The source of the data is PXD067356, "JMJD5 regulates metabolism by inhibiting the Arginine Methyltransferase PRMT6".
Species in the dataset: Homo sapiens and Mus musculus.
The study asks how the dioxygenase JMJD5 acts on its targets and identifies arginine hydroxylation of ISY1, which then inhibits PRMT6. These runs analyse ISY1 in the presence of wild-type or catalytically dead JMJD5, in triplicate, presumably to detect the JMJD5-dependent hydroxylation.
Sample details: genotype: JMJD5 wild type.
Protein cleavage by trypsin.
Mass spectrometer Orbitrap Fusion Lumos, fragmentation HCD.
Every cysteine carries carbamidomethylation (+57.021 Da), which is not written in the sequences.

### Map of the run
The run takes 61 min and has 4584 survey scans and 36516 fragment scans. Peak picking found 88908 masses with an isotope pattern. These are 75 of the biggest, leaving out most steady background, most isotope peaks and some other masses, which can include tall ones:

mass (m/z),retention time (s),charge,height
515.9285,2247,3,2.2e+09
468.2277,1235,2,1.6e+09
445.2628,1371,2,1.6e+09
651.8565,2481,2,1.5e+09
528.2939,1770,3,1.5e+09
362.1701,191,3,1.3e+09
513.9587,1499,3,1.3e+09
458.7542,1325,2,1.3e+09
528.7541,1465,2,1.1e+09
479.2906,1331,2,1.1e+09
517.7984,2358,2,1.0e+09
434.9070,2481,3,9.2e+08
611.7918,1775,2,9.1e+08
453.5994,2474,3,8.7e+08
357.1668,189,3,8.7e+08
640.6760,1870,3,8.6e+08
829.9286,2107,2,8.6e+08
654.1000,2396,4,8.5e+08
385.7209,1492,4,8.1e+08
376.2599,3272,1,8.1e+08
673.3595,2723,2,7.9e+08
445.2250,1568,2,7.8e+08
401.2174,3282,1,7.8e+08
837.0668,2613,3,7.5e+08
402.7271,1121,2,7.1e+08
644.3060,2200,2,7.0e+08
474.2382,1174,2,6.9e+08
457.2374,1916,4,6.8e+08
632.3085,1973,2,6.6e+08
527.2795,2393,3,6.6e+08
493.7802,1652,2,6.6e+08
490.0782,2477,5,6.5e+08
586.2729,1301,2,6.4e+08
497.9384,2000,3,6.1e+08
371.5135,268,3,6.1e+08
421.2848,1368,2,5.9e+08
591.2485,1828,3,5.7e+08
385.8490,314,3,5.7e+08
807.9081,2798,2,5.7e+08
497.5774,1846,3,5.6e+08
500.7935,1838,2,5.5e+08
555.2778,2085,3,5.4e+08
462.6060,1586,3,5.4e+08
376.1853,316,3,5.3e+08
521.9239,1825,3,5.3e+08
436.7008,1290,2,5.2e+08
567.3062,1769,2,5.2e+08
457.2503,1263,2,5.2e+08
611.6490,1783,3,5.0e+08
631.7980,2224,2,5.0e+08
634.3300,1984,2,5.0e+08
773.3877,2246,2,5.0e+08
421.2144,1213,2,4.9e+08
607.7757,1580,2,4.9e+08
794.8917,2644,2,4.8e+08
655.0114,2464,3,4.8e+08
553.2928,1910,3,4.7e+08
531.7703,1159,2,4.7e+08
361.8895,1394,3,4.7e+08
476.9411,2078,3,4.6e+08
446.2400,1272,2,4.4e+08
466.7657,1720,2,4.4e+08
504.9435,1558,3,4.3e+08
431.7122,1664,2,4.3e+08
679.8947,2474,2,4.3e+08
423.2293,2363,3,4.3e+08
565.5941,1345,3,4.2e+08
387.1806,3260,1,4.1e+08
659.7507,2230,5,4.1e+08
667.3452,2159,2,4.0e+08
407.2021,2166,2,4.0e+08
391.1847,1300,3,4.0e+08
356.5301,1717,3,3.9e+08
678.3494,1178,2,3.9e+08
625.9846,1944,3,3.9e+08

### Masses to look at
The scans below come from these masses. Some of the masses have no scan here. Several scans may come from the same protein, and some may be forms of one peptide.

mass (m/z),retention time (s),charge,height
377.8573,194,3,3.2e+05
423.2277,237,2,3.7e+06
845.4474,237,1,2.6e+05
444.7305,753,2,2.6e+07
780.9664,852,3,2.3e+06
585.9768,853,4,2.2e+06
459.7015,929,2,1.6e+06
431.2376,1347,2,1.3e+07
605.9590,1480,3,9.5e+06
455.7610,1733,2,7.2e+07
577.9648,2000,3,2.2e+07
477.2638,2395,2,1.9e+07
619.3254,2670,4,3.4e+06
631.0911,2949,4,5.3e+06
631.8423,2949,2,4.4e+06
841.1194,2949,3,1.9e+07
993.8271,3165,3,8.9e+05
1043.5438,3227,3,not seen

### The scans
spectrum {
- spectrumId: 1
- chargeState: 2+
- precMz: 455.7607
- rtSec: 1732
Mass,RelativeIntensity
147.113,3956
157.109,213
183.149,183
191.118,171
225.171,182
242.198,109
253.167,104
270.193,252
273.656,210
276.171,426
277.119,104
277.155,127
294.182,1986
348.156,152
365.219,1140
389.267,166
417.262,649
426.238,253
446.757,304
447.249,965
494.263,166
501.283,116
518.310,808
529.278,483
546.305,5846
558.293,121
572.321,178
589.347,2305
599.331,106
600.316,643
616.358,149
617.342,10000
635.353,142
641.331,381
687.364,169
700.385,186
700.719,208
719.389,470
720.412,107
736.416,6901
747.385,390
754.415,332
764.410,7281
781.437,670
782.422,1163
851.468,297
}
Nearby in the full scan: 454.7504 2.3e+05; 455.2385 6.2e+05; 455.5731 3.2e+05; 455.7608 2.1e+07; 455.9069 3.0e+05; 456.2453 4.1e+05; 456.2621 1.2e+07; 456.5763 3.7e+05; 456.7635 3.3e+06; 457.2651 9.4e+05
Ranked matches:
1) RIFEAFK (0.99)
Source protein: Splicing factor 3B subunit 2 (SF3B2, Q13435)
Fragment ions: 147.113 -> y1 +K, 294.182 -> y2 +F, 365.219 -> y3 +A, 494.263 -> y4 +E, 641.331 -> y5 +F, 754.415 -> y6 +I, 270.193 -> b2 +RI, 417.262 -> b3 +F, 546.305 -> b4 +E, 273.656 -> b4++, 617.342 -> b5 +A, 764.410 -> b6 +F, 276.171 -> y2-H2O, 277.155 -> y2-NH3, 253.167 -> b2-NH3, 529.278 -> b4-NH3, 599.331 -> b5-H2O, 600.316 -> b5-NH3, 747.385 -> b6-NH3, 242.198 -> a2, 389.267 -> a3, 518.310 -> a4, 589.347 -> a5, 736.416 -> a6, 446.757 -> p-H2O++, 447.249 -> p-NH3++, 277.119 -> internal-FE, 348.156 -> internal-FEA

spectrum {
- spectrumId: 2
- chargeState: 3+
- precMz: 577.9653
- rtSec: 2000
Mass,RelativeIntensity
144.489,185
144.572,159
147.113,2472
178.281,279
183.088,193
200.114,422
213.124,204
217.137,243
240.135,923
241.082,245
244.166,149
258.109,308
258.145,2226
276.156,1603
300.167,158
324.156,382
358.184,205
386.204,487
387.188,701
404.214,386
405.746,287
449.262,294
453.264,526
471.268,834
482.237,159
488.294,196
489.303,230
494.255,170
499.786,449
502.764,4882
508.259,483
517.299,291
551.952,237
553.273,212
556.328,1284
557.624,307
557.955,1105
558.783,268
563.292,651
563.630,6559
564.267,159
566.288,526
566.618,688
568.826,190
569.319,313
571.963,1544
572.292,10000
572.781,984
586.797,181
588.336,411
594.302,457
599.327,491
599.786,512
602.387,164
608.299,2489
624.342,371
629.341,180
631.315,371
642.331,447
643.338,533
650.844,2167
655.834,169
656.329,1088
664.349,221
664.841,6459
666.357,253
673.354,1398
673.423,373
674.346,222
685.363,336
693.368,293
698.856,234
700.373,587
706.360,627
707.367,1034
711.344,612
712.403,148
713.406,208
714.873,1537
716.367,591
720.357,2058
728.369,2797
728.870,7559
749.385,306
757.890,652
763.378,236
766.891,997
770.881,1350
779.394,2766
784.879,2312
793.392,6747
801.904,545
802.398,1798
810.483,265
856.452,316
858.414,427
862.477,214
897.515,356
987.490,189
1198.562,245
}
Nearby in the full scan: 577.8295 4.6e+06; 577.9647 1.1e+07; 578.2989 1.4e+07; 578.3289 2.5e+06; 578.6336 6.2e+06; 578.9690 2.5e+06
Ranked matches:
1) [Carbamyl]-RTGIQEMREALQEK (0.80)
Source protein: Splicing factor 3B subunit 2 (SF3B2, Q13435), if the peptide is right
Fragment ions: 147.113 -> y1 +K, 276.156 -> y2 +E, 404.214 -> y3 +Q, 517.299 -> y4 +L, 588.336 -> y5 +A, 502.764 -> y8++ +MRE, 631.315 -> y10++ +QE, 716.367 -> y12++ +GI, 766.891 -> y13++ +T, 200.114 -> b1 +[Carbamyl]-R, 358.184 -> b3 +TG, 471.268 -> b4 +I, 599.327 -> b5 +Q, 300.167 -> b5++, 728.369 -> b6 +E, 508.259 -> b8++ +MR, 572.781 -> b9++ +E, 608.299 -> b10++ +A, 664.841 -> b11++ +L, 728.870 -> b12++ +Q, 793.392 -> b13++ +E, 258.145 -> y2-H2O, 386.204 -> y3-H2O, 387.188 -> y3-NH3, 856.452 -> y7-NH3, 987.490 -> y8-NH3, 494.255 -> y8-NH3++, 707.367 -> y12-H2O++, 757.890 -> y13-H2O++, 711.344 -> b6-NH3, 564.267 -> b9-NH3++, 1198.562 -> b10-NH3, 599.786 -> b10-NH3++, 655.834 -> b11-H2O++, 656.329 -> b11-NH3++, 720.357 -> b12-NH3++, 784.879 -> b13-NH3++, 700.373 -> a6, 571.963 -> p-H2O+++, 572.292 -> p-NH3+++, 258.109 -> internal-QE

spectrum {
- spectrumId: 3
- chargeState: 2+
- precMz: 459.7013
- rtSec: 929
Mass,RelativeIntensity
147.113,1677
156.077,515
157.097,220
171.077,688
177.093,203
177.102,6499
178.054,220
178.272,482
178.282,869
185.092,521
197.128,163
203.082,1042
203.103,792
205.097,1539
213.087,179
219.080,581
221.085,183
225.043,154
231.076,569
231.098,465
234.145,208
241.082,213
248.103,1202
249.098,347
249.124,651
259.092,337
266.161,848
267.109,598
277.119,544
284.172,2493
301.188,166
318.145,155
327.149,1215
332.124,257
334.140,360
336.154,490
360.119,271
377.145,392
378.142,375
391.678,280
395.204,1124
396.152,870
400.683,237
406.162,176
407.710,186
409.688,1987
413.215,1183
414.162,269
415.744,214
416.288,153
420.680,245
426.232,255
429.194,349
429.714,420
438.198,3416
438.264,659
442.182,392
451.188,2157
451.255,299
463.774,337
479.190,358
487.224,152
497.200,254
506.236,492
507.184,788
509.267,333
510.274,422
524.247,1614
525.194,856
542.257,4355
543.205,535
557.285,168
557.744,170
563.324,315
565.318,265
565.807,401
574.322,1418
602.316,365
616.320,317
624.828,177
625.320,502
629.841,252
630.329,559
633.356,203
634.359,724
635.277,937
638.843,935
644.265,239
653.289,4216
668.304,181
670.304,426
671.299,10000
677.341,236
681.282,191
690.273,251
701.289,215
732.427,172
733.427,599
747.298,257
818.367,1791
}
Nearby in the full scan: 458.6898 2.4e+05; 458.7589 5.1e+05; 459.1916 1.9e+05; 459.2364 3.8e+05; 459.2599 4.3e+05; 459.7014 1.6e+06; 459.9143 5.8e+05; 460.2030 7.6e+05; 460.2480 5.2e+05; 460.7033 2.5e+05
Ranked matches:
1) [Carbamyl]-GFEEEHK (0.85)
Source protein: Splicing factor 3B subunit 2 (SF3B2, Q13435)
Fragment ions: 147.113 -> y1 +K, 284.172 -> y2 +H, 413.215 -> y3 +E, 542.257 -> y4 +E, 671.299 -> y5 +E, 336.154 -> y5++, 818.367 -> y6 +F, 409.688 -> y6++, 248.103 -> b2 +[Carbamyl]-GF, 377.145 -> b3 +E, 266.161 -> y2-H2O, 395.204 -> y3-H2O, 524.247 -> y4-H2O, 653.289 -> y5-H2O, 327.149 -> y5-H2O++, 400.683 -> y6-H2O++, 451.188 -> p-NH3++, 231.098 -> internal-EE-CO, 241.082 -> internal-EE-H2O, 249.098 -> internal-EH-H2O, 249.124 -> internal-FE-CO, 259.092 -> internal-EE, 267.109 -> internal-EH, 277.119 -> internal-FE, 378.142 -> internal-EEH-H2O, 396.152 -> internal-EEH, 406.162 -> internal-FEE, 525.194 -> internal-EEEH

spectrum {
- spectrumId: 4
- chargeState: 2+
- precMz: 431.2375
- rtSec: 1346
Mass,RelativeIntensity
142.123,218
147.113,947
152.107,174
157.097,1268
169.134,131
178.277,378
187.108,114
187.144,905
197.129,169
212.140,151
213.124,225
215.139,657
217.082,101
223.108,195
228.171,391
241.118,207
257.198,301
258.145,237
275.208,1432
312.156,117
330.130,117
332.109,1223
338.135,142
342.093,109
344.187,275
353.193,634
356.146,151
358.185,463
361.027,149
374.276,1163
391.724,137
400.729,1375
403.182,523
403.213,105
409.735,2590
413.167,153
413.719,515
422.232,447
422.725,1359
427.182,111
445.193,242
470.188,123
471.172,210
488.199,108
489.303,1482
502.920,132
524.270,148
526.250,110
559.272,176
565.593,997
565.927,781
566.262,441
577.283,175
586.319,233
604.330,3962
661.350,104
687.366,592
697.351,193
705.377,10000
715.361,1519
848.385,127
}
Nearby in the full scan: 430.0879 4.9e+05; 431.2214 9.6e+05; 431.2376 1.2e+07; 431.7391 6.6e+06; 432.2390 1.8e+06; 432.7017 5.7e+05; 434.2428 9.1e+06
Ranked matches:
1) [Carbamyl]-LTDDVKK (0.40)
Source protein: Splicing factor 3B subunit 2 (SF3B2, Q13435), if the peptide is right
Fragment ions: 147.113 -> y1 +K, 275.208 -> y2 +K, 374.276 -> y3 +V, 489.303 -> y4 +D, 604.330 -> y5 +D, 705.377 -> y6 +T, 353.193 -> y6++, 157.097 -> b1 +[Carbamyl]-L, 258.145 -> b2 +T, 488.199 -> b4 +DD, 715.361 -> b6 +VK, 358.185 -> b6++, 257.198 -> y2-H2O, 586.319 -> y5-H2O, 687.366 -> y6-H2O, 344.187 -> y6-H2O++, 470.188 -> b4-H2O, 697.351 -> b6-H2O, 422.232 -> p-H2O++, 422.725 -> p-NH3++, 217.082 -> internal-TD, 228.171 -> internal-VK, 330.130 -> internal-DDV, 332.109 -> internal-TDD

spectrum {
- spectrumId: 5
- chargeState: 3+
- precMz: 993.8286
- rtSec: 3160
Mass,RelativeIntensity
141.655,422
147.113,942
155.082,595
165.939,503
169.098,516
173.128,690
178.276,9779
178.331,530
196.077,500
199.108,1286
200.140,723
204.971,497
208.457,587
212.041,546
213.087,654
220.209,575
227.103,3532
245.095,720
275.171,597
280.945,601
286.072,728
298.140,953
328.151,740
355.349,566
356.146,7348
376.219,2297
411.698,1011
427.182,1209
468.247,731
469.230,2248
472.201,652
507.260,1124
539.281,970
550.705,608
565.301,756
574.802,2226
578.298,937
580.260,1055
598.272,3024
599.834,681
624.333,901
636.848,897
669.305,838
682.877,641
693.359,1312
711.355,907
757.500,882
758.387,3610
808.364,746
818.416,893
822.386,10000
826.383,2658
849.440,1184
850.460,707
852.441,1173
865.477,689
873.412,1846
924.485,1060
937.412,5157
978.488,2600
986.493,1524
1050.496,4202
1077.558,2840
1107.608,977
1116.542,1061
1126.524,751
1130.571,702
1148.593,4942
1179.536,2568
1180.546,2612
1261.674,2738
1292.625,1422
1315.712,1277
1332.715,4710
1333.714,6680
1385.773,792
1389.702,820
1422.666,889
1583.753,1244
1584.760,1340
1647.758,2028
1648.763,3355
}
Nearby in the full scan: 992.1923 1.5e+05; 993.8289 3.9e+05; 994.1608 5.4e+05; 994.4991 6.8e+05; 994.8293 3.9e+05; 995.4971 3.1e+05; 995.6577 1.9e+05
Ranked matches:
1) GPAPELQGVEVALAPEELELDPM[Oxidation]AMTQK (0.98)
Source protein: Splicing factor 3B subunit 2 (SF3B2, Q13435)
Fragment ions: 147.113 -> y1 +K, 275.171 -> y2 +Q, 376.219 -> y3 +T, 507.260 -> y4 +M, 578.298 -> y5 +A, 822.386 -> y7 +PM[Oxidation], 411.698 -> y7++, 937.412 -> y8 +D, 1050.496 -> y9 +L, 1179.536 -> y10 +E, 1292.625 -> y11 +L, 1647.758 -> y14 +PEE, 155.082 -> b2 +GP, 565.301 -> b6, 693.359 -> b7 +Q, 849.440 -> b9 +GV, 978.488 -> b10 +E, 1077.558 -> b11 +V, 1148.593 -> b12 +A, 1261.674 -> b13 +L, 1332.715 -> b14 +A, 758.387 -> y7-CH4SO, 873.412 -> y8-CH4SO, 986.493 -> y9-CH4SO, 1583.753 -> y14-CH4SO, 298.140 -> internal-APE, 356.146 -> internal-PEE, 427.182 -> internal-APEE, 468.247 -> internal-PELQ, 469.230 -> internal-PEEL, 598.272 -> internal-PEELE, 624.333 -> internal-PELQGV, 711.355 -> internal-PEELEL, 1180.546 -> y10 isotope, 1333.714 -> b14 isotope, 1584.760 -> y14-CH4SO isotope, 1648.763 -> y14 isotope

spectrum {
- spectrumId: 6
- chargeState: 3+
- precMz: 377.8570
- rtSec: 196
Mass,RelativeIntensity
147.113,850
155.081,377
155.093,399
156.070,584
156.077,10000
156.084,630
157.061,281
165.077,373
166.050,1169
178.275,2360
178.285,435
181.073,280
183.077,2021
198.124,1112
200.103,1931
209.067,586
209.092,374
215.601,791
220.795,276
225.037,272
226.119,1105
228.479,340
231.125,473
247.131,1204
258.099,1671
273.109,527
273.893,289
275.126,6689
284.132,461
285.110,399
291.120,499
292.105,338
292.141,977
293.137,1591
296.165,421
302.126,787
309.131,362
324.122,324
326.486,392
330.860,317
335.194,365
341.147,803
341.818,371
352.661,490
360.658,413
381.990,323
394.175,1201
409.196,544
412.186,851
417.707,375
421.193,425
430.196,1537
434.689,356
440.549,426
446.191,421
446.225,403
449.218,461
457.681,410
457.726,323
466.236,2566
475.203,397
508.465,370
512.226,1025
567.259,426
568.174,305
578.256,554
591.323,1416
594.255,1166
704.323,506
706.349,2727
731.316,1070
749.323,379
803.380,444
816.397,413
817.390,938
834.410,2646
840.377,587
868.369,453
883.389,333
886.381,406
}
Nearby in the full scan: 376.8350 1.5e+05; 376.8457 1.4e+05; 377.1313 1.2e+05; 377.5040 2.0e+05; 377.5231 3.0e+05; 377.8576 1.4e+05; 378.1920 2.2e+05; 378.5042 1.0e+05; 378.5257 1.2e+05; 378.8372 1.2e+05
Ranked matches:
1) AQPQDSRGGSK at M+1 (0.99)
Source protein: Splicing factor 3B subunit 2 (SF3B2, Q13435)
Fragment ions: 147.113 -> y1 +K, 591.323 -> y6, 296.165 -> y6++, 706.349 -> y7 +D, 834.410 -> y8 +Q, 417.707 -> y8++, 466.236 -> y9++ +P, 200.103 -> b2 +AQ, 449.218 -> b9++, 816.397 -> y8-H2O, 817.390 -> y8-NH3, 409.196 -> y8-NH3++, 457.726 -> y9-NH3++, 183.077 -> b2-NH3, 412.186 -> b8-NH3++, 341.147 -> internal-PQD

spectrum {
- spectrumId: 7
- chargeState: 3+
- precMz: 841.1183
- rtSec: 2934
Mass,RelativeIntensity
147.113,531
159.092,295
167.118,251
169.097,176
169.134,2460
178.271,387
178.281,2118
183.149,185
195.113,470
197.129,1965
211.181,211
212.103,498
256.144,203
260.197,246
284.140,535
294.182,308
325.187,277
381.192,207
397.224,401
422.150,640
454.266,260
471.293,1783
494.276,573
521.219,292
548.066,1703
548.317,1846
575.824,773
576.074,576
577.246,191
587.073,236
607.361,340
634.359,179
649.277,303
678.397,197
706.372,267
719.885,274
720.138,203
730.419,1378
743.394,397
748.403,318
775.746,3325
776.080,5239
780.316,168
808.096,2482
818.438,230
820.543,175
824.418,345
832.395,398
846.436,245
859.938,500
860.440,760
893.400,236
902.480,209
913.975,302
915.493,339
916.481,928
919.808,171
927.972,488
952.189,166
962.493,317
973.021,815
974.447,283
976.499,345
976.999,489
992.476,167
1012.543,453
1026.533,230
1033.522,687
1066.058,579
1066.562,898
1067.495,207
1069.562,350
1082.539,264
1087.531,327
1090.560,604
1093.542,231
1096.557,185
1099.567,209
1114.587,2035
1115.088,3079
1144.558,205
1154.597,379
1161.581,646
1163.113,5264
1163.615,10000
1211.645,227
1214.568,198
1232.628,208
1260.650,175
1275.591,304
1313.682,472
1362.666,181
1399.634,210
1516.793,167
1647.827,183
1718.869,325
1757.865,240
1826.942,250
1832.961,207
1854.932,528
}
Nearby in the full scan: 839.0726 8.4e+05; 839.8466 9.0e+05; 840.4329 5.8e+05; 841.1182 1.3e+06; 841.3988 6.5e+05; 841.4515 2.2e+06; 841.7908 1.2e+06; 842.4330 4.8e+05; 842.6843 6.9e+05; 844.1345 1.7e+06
Ranked matches:
1) VPPPWLIAMQRYGPPPSYPNLK (0.99)
Source protein: Splicing factor 3B subunit 2 (SF3B2, Q13435)
Fragment ions: 147.113 -> y1 +K, 260.197 -> y2 +L, 471.293 -> y4 +PN, 634.359 -> y5 +Y, 818.438 -> y7 +PS, 915.493 -> y8 +P, 1012.543 -> y9 +P, 1069.562 -> y10 +G, 1232.628 -> y11 +Y, 1516.793 -> y13 +QR, 1647.827 -> y14 +M, 824.418 -> y14++, 1718.869 -> y15 +A, 859.938 -> y15++, 916.481 -> y16++ +I, 973.021 -> y17++ +L, 1066.058 -> y18++ +W, 1114.587 -> y19++ +P, 743.394 -> y19+++, 1163.113 -> y20++ +P, 775.746 -> y20+++, 1211.645 -> y21++ +P, 808.096 -> y21+++, 197.129 -> b2 +VP, 294.182 -> b3 +P, 454.266 -> y4-NH3, 1154.597 -> y20-NH3++, 169.134 -> a2, 325.187 -> internal-PNL, 381.192 -> internal-PPW, 397.224 -> internal-PWL, 494.276 -> internal-PPWL, 607.361 -> internal-PPWLI, 678.397 -> internal-PPWLIA, 159.092 -> imm(W), 776.080 -> y20+++ isotope, 860.440 -> y15++ isotope, 1066.562 -> y18++ isotope, 1115.088 -> y19++ isotope, 1163.615 -> y20++ isotope

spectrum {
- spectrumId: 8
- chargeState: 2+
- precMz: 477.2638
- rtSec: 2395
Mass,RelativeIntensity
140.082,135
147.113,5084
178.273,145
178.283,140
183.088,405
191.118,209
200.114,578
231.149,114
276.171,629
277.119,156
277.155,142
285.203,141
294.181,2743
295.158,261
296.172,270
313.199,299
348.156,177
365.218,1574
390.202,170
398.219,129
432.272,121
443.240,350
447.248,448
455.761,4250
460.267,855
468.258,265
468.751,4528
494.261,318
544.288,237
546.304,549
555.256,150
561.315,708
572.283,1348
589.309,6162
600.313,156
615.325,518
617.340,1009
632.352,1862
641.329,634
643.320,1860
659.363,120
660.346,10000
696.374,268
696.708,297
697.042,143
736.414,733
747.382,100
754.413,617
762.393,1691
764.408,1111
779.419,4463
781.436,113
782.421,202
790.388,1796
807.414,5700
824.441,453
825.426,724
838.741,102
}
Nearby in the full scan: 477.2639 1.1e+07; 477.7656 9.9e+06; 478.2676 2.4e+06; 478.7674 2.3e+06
Against scan 1, the neutral mass is about 43.01 Da heavier. Recurring here: that scan's y1, y2, y3, y4, y5 and y6. Moved by the same mass, divided by the ion's charge: scan 1's b2 to 313.199, b3 to 460.267, b4 to 589.309, b4++ to 295.158, b5 to 660.346.
Ranked matches:
1) [Carbamyl]-RIFEAFK (0.90)
Source protein: Splicing factor 3B subunit 2 (SF3B2, Q13435)
Fragment ions: 147.113 -> y1 +K, 294.181 -> y2 +F, 365.218 -> y3 +A, 494.261 -> y4 +E, 641.329 -> y5 +F, 754.413 -> y6 +I, 200.114 -> b1 +[Carbamyl]-R, 313.199 -> b2 +I, 460.267 -> b3 +F, 589.309 -> b4 +E, 295.158 -> b4++, 660.346 -> b5 +A, 807.414 -> b6 +F, 276.171 -> y2-H2O, 277.155 -> y2-NH3, 296.172 -> b2-NH3, 443.240 -> b3-NH3, 572.283 -> b4-NH3, 643.320 -> b5-NH3, 790.388 -> b6-NH3, 285.203 -> a2, 432.272 -> a3, 561.315 -> a4, 632.352 -> a5, 779.419 -> a6, 468.258 -> p-H2O++, 468.751 -> p-NH3++, 277.119 -> internal-FE, 348.156 -> internal-FEA, 390.202 -> internal-IFE

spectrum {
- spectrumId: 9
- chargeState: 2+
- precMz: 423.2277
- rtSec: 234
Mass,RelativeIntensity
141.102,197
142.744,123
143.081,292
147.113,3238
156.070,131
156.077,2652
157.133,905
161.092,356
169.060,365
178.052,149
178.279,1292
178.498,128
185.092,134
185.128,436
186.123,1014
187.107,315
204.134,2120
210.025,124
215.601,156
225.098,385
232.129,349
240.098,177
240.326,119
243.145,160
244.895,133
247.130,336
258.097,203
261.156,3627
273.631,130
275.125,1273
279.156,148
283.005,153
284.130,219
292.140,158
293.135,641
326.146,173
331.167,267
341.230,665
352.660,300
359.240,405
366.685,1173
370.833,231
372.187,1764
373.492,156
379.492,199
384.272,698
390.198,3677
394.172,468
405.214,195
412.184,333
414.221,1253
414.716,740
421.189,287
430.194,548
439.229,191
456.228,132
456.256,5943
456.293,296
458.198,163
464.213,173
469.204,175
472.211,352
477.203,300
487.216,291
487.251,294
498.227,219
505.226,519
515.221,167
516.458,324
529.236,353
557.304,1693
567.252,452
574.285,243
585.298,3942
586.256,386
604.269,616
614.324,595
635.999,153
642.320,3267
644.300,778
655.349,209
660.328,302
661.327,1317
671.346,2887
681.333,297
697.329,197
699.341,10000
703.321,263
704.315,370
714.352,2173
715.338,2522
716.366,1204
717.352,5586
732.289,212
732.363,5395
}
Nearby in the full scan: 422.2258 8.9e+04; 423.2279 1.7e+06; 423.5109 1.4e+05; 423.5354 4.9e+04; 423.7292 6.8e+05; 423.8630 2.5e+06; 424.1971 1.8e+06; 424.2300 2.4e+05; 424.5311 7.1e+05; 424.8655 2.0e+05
Ranked matches:
1) IARDEGGK (0.99)
Source protein: ADP/ATP translocase 2 (SLC25A5, P05141)
Fragment ions: 147.113 -> y1 +K, 204.134 -> y2 +G, 261.156 -> y3 +G, 390.198 -> y4 +E, 505.226 -> y5 +D, 661.327 -> y6 +R, 331.167 -> y6++, 732.363 -> y7 +A, 366.685 -> y7++, 185.128 -> b2 +IA, 341.230 -> b3 +R, 456.256 -> b4 +D, 585.298 -> b5 +E, 642.320 -> b6 +G, 699.341 -> b7 +G, 186.123 -> y2-H2O, 187.107 -> y2-NH3, 243.145 -> y3-H2O, 372.187 -> y4-H2O, 487.216 -> y5-H2O, 644.300 -> y6-NH3, 714.352 -> y7-H2O, 715.338 -> y7-NH3, 439.229 -> b4-NH3, 681.333 -> b7-H2O, 157.133 -> a2, 557.304 -> a5, 614.324 -> a6, 671.346 -> a7, 414.221 -> p-H2O++, 414.716 -> p-NH3++, 458.198 -> internal-RDEG, 472.211 -> internal-ARDE

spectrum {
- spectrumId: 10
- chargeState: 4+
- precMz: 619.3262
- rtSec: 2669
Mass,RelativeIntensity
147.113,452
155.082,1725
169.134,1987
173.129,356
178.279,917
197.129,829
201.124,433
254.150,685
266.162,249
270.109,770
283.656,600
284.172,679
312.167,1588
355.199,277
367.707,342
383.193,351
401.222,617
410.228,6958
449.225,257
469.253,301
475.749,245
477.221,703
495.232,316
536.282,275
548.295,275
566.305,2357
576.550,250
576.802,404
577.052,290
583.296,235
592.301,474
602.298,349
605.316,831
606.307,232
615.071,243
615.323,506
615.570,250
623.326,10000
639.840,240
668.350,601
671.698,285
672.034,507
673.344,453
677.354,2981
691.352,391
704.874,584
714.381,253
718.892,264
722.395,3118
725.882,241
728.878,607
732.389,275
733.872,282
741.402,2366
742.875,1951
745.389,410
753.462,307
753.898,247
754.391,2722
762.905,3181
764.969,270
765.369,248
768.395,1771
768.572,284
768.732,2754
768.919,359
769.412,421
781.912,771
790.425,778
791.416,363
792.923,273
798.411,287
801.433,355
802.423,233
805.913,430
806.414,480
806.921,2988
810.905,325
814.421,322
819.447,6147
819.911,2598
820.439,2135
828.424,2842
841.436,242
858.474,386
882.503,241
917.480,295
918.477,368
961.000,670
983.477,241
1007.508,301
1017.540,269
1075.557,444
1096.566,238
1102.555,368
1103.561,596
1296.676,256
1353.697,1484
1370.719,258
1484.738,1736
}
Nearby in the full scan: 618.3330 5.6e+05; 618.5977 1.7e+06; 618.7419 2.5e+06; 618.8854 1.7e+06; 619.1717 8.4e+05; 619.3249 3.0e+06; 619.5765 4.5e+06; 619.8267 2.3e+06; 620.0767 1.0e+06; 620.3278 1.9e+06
Ranked matches:
1) [Carbamyl]-KPGDLSDELRISLGMPVGPNAHK (0.90)
Source protein: Splicing factor 3B subunit 2 (SF3B2, Q13435)
Fragment ions: 147.113 -> y1 +K, 284.172 -> y2 +H, 469.253 -> y4 +NA, 566.305 -> y5 +P, 283.656 -> y5++, 623.326 -> y6 +G, 312.167 -> y6++, 722.395 -> y7 +V, 819.447 -> y8 +P, 410.228 -> y8++, 475.749 -> y9++ +M, 1007.508 -> y10 +G, 917.480 -> y17++, 961.000 -> y18++ +S, 1017.540 -> y19++ +L, 1103.561 -> y21++ +GD, 768.395 -> y22+++ +P, 576.550 -> y22++++, 762.905 -> b14++, 828.424 -> b15++ +M, 266.162 -> y2-H2O, 802.423 -> y8-NH3, 155.082 -> b3-NH3++, 536.282 -> b5-H2O, 725.882 -> b13-NH3++, 753.898 -> b14-H2O++, 754.391 -> b14-NH3++, 819.911 -> b15-NH3++, 615.071 -> p-NH3++++, 169.134 -> internal-PV-CO, 173.129 -> internal-LS-CO, 197.129 -> internal-PV, 201.124 -> internal-LS, 254.150 -> internal-PVG, 270.109 -> internal-PGD, 383.193 -> internal-PGDL, 576.802 -> y22++++ isotope, 577.052 -> y22++++ 2nd isotope, 615.323 -> p-NH3++++ isotope, 615.570 -> p-NH3++++ 2nd isotope, 768.732 -> y22+++ isotope

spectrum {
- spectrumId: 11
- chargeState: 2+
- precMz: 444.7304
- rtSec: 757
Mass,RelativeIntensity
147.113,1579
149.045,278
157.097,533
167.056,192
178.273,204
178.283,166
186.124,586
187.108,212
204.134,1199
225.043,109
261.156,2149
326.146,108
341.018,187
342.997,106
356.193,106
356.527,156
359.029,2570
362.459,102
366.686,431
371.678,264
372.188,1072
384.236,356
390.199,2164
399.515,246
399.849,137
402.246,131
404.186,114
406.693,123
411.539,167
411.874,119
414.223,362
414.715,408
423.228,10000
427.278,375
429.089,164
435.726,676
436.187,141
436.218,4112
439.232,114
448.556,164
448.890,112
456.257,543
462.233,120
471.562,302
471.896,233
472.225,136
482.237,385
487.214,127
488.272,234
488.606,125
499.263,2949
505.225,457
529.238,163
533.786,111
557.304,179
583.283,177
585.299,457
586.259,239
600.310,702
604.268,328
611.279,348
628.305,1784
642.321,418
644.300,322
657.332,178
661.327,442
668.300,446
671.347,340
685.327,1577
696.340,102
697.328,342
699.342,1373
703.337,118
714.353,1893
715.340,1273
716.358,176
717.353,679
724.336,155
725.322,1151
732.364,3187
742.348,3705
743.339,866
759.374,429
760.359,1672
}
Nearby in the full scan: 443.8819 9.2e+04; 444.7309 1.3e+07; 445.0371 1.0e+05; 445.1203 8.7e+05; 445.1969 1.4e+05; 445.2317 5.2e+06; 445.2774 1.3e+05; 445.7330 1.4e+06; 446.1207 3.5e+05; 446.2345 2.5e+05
Compared with scan 9, the neutral mass is about 43.01 Da heavier. Recurring here: scan 9's y1, y2, y3, y4, y5, y6, y7 and y7++. Shifted by that mass: scan 9's b3 to 384.236, b4 to 499.263, b5 to 628.305, b6 to 685.327, b7 to 742.348.
Ranked matches:
1) [Carbamyl]-IARDEGGK (0.90)
Source protein: ADP/ATP translocase 2 (SLC25A5, P05141)
Fragment ions: 147.113 -> y1 +K, 204.134 -> y2 +G, 261.156 -> y3 +G, 390.199 -> y4 +E, 505.225 -> y5 +D, 661.327 -> y6 +R, 732.364 -> y7 +A, 366.686 -> y7++, 157.097 -> b1 +[Carbamyl]-I, 384.236 -> b3 +AR, 499.263 -> b4 +D, 628.305 -> b5 +E, 685.327 -> b6 +G, 742.348 -> b7 +G, 371.678 -> b7++, 186.124 -> y2-H2O, 187.108 -> y2-NH3, 372.188 -> y4-H2O, 487.214 -> y5-H2O, 644.300 -> y6-NH3, 714.353 -> y7-H2O, 715.340 -> y7-NH3, 482.237 -> b4-NH3, 611.279 -> b5-NH3, 668.300 -> b6-NH3, 724.336 -> b7-H2O, 725.322 -> b7-NH3, 600.310 -> a5, 657.332 -> a6, 435.726 -> p-H2O++, 436.218 -> p-NH3++

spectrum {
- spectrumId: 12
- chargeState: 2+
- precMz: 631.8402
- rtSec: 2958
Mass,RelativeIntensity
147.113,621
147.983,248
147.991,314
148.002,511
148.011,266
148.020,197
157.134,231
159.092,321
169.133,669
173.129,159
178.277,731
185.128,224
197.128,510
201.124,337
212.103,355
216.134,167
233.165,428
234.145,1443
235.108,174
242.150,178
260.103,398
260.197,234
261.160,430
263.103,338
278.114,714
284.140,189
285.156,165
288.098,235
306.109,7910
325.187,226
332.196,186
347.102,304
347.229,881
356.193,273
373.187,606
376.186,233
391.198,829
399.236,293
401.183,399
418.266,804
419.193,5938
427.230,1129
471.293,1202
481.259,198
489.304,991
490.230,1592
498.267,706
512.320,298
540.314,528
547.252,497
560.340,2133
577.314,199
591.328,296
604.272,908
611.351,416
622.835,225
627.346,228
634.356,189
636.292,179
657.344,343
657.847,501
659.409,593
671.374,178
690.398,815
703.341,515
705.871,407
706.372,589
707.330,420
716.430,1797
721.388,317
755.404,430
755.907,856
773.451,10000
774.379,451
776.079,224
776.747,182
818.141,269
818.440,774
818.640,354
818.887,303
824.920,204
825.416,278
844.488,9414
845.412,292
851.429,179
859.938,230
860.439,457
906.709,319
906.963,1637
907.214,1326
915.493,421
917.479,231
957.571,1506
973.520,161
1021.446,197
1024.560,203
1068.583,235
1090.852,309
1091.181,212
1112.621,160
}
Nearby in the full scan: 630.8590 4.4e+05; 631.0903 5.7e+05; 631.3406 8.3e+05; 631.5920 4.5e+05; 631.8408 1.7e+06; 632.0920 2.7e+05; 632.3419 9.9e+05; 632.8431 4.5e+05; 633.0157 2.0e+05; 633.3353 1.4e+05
Ranked matches:
1) [Carbamyl]-DFLAGGVAAAISK (0.90)
Source protein: ADP/ATP translocase 2 (SLC25A5, P05141)
Fragment ions: 147.113 -> y1 +K, 234.145 -> y2 +S, 347.229 -> y3 +I, 418.266 -> y4 +A, 489.304 -> y5 +A, 560.340 -> y6 +A, 659.409 -> y7 +V, 716.430 -> y8 +G, 773.451 -> y9 +G, 844.488 -> y10 +A, 957.571 -> y11 +L, 306.109 -> b2 +[Carbamyl]-DF, 419.193 -> b3 +L, 490.230 -> b4 +A, 547.252 -> b5 +G, 604.272 -> b6 +G, 703.341 -> b7 +V, 774.379 -> b8 +A, 845.412 -> b9 +A, 216.134 -> y2-H2O, 471.293 -> y5-H2O, 288.098 -> b2-H2O, 401.183 -> b3-H2O, 278.114 -> a2, 391.198 -> a3, 622.835 -> p-H2O++, 157.134 -> internal-LA-CO, 173.129 -> internal-IS-CO, 185.128 -> internal-LA, 201.124 -> internal-IS, 233.165 -> internal-FL-CO, 242.150 -> internal-LAG, 261.160 -> internal-FL, 285.156 -> internal-AGGV, 332.196 -> internal-FLA

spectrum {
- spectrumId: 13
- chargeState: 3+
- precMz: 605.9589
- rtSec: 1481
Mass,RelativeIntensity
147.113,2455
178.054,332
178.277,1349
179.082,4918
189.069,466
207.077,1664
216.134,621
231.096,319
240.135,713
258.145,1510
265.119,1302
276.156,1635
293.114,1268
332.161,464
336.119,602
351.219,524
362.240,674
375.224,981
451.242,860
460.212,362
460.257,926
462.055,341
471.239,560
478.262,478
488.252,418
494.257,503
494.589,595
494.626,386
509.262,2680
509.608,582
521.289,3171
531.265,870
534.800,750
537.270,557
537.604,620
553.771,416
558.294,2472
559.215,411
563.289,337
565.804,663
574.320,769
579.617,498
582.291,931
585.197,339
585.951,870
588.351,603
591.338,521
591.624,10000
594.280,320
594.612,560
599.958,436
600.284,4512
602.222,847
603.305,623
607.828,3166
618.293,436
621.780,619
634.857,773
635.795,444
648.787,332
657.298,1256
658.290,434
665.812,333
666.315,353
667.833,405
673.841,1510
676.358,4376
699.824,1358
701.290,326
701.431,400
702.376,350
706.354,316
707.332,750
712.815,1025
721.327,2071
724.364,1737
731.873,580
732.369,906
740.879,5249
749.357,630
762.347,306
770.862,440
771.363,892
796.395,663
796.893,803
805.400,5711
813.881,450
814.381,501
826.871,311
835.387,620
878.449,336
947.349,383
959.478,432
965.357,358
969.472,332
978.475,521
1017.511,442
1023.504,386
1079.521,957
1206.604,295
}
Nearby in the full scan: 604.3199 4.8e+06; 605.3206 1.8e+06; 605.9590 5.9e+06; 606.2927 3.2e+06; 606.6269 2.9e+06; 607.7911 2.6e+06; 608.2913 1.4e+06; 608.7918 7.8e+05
Ranked matches:
1) [Carbamyl]-YEEHVREQQAQVEK (0.75)
Source protein: Splicing factor 3B subunit 2 (SF3B2, Q13435), if the peptide is right
Fragment ions: 147.113 -> y1 +K, 276.156 -> y2 +E, 375.224 -> y3 +V, 574.320 -> y5 +AQ, 702.376 -> y6 +Q, 959.478 -> y8 +EQ, 558.294 -> y9++ +R, 607.828 -> y10++ +V, 676.358 -> y11++ +H, 451.242 -> y11+++, 740.879 -> y12++ +E, 494.257 -> y12+++, 805.400 -> y13++ +E, 537.270 -> y13+++, 207.077 -> b1 +[Carbamyl]-Y, 336.119 -> b2 +E, 602.222 -> b4 +EH, 701.290 -> b5 +V, 621.780 -> b9++, 657.298 -> b10++ +A, 721.327 -> b11++ +Q, 770.862 -> b12++ +V, 835.387 -> b13++ +E, 258.145 -> y2-H2O, 471.239 -> y8-H2O++, 731.873 -> y12-H2O++, 732.369 -> y12-NH3++, 796.395 -> y13-H2O++, 796.893 -> y13-NH3++, 648.787 -> b10-NH3++, 712.815 -> b11-NH3++, 762.347 -> b12-NH3++, 826.871 -> b13-NH3++, 179.082 -> a1, 599.958 -> p-H2O+++, 600.284 -> p-NH3+++, 494.589 -> y12+++ isotope, 537.604 -> y13+++ isotope

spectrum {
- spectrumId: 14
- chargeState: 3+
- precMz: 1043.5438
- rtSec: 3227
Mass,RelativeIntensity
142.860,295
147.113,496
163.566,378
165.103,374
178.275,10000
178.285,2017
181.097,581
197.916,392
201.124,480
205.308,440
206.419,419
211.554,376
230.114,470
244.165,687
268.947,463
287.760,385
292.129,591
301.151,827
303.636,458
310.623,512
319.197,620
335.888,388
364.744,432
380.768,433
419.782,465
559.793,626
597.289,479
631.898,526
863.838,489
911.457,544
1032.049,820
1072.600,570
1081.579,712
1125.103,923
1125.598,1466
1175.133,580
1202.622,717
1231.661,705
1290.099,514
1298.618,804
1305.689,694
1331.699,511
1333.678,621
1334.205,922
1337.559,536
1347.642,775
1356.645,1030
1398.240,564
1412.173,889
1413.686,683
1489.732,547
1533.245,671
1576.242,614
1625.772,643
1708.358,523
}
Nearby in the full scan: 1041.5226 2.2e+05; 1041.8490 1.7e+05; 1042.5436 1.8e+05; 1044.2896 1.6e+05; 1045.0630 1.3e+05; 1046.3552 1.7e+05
Ranked matches:
1) GLYQGFN[Deamidated]VSVQGIIIYRAAYFGIYDTAK (0.35)
Source protein: ADP/ATP translocase 2 (SLC25A5, P05141), if the peptide is right
Fragment ions: 147.113 -> y1 +K, 319.197 -> y3 +TA, 597.289 -> y5 +YD, 1032.049 -> y18++, 1081.579 -> y19++ +V, 1125.103 -> y20++ +S, 1305.689 -> y23++ +FN[Deamidated]V, 1334.205 -> y24++ +G, 1398.240 -> y25++ +Q, 201.124 -> y2-NH3, 1072.600 -> y19-H2O++, 1347.642 -> b13-NH3, 1125.598 -> y20++ isotope

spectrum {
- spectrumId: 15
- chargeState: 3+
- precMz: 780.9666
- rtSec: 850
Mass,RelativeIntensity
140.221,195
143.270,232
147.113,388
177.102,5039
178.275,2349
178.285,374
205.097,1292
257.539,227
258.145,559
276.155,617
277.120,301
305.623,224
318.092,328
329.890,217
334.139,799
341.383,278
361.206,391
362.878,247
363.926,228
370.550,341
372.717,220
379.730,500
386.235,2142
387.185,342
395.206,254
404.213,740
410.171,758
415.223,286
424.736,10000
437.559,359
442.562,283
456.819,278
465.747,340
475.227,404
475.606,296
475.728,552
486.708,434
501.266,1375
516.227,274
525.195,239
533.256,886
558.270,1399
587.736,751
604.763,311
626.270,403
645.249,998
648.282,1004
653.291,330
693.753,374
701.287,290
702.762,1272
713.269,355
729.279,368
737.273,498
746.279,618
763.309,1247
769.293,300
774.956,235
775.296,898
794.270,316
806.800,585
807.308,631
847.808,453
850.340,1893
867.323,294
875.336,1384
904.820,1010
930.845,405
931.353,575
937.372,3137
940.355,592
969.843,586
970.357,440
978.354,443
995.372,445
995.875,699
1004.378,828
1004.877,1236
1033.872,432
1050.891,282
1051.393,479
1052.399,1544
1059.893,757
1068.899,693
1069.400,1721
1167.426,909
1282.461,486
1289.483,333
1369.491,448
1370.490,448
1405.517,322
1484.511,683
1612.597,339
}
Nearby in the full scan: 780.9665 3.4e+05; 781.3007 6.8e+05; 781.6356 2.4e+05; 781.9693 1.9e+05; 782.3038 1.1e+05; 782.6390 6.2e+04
Ranked matches:
1) GFEEEHKDSDDDSSDDEQEK (0.99)
Source protein: Splicing factor 3B subunit 2 (SF3B2, Q13435)
Fragment ions: 147.113 -> y1 +K, 276.155 -> y2 +E, 404.213 -> y3 +Q, 533.256 -> y4 +E, 648.282 -> y5 +D, 763.309 -> y6 +D, 850.340 -> y7 +S, 937.372 -> y8 +S, 1052.399 -> y9 +D, 1167.426 -> y10 +D, 1282.461 -> y11 +D, 1369.491 -> y12 +S, 1484.511 -> y13 +D, 1612.597 -> y14 +K, 806.800 -> y14++, 875.336 -> y15++ +H, 1004.378 -> y17++ +EE, 1068.899 -> y18++ +E, 205.097 -> b2 +GF, 334.139 -> b3 +E, 729.279 -> b6 +EEH, 486.708 -> b8++ +KD, 587.736 -> b10++ +SD, 1289.483 -> b11 +D, 645.249 -> b11++, 702.762 -> b12++ +D, 746.279 -> b13++ +S, 904.820 -> b16++ +SDD, 258.145 -> y2-H2O, 387.185 -> y3-NH3, 516.227 -> y4-NH3, 930.845 -> y16-H2O++, 995.372 -> y17-H2O++, 995.875 -> y17-NH3++, 1059.893 -> y18-H2O++, 693.753 -> b12-H2O++, 737.273 -> b13-H2O++, 177.102 -> a2, 701.287 -> a6, 774.956 -> p-H2O+++, 775.296 -> p-NH3+++, 277.120 -> internal-FE, 318.092 -> internal-DSD, 525.195 -> internal-EEEH, 807.308 -> y14++ isotope, 931.353 -> y16-H2O++ isotope, 1004.877 -> y17++ isotope, 1069.400 -> y18++ isotope, 1370.490 -> y12 isotope

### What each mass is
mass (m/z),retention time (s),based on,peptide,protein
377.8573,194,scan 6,AQPQDSRGGSK at M+1,SF3B2
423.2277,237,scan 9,IARDEGGK,SLC25A5
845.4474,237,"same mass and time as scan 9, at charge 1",IARDEGGK,SLC25A5
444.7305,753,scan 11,[Carbamyl]-IARDEGGK,SLC25A5
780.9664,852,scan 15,GFEEEHKDSDDDSSDDEQEK,SF3B2
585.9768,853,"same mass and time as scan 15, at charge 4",GFEEEHKDSDDDSSDDEQEK,SF3B2
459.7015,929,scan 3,[Carbamyl]-GFEEEHK,SF3B2
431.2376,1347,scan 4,[Carbamyl]-LTDDVKK (only a guess),"SF3B2, if the peptide is right"
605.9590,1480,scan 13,[Carbamyl]-YEEHVREQQAQVEK (uncertain),"SF3B2, if the peptide is right"
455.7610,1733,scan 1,RIFEAFK,SF3B2
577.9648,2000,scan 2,[Carbamyl]-RTGIQEMREALQEK (uncertain),"SF3B2, if the peptide is right"
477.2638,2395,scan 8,[Carbamyl]-RIFEAFK,SF3B2
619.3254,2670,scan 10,[Carbamyl]-KPGDLSDELRISLGMPVGPNAHK,SF3B2
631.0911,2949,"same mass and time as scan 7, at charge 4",VPPPWLIAMQRYGPPPSYPNLK,SF3B2
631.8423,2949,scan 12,[Carbamyl]-DFLAGGVAAAISK,SLC25A5
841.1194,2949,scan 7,VPPPWLIAMQRYGPPPSYPNLK,SF3B2
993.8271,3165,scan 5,GPAPELQGVEVALAPEELELDPM[Oxidation]AMTQK,SF3B2
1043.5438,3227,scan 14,GLYQGFN[Deamidated]VSVQGIIIYRAAYFGIYDTAK (only a guess),"SLC25A5, if the peptide is right"

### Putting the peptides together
- Scans 1, 3, 5, 6, 7, 8, 10 and 15: 7 peptides of Splicing factor 3B subunit 2 (SF3B2, Q13435). These scans cover residues 388-394, 423-442, 605-649, 816-843 and 878-888 of its 895 residues. Scans 2, 4 and 13 may belong here too.
- Scans 9, 11 and 12: 2 peptides of ADP/ATP translocase 2 (SLC25A5, P05141). These scans cover residues 11-23 and 261-268 of its 298 residues. Scan 14 may belong here too.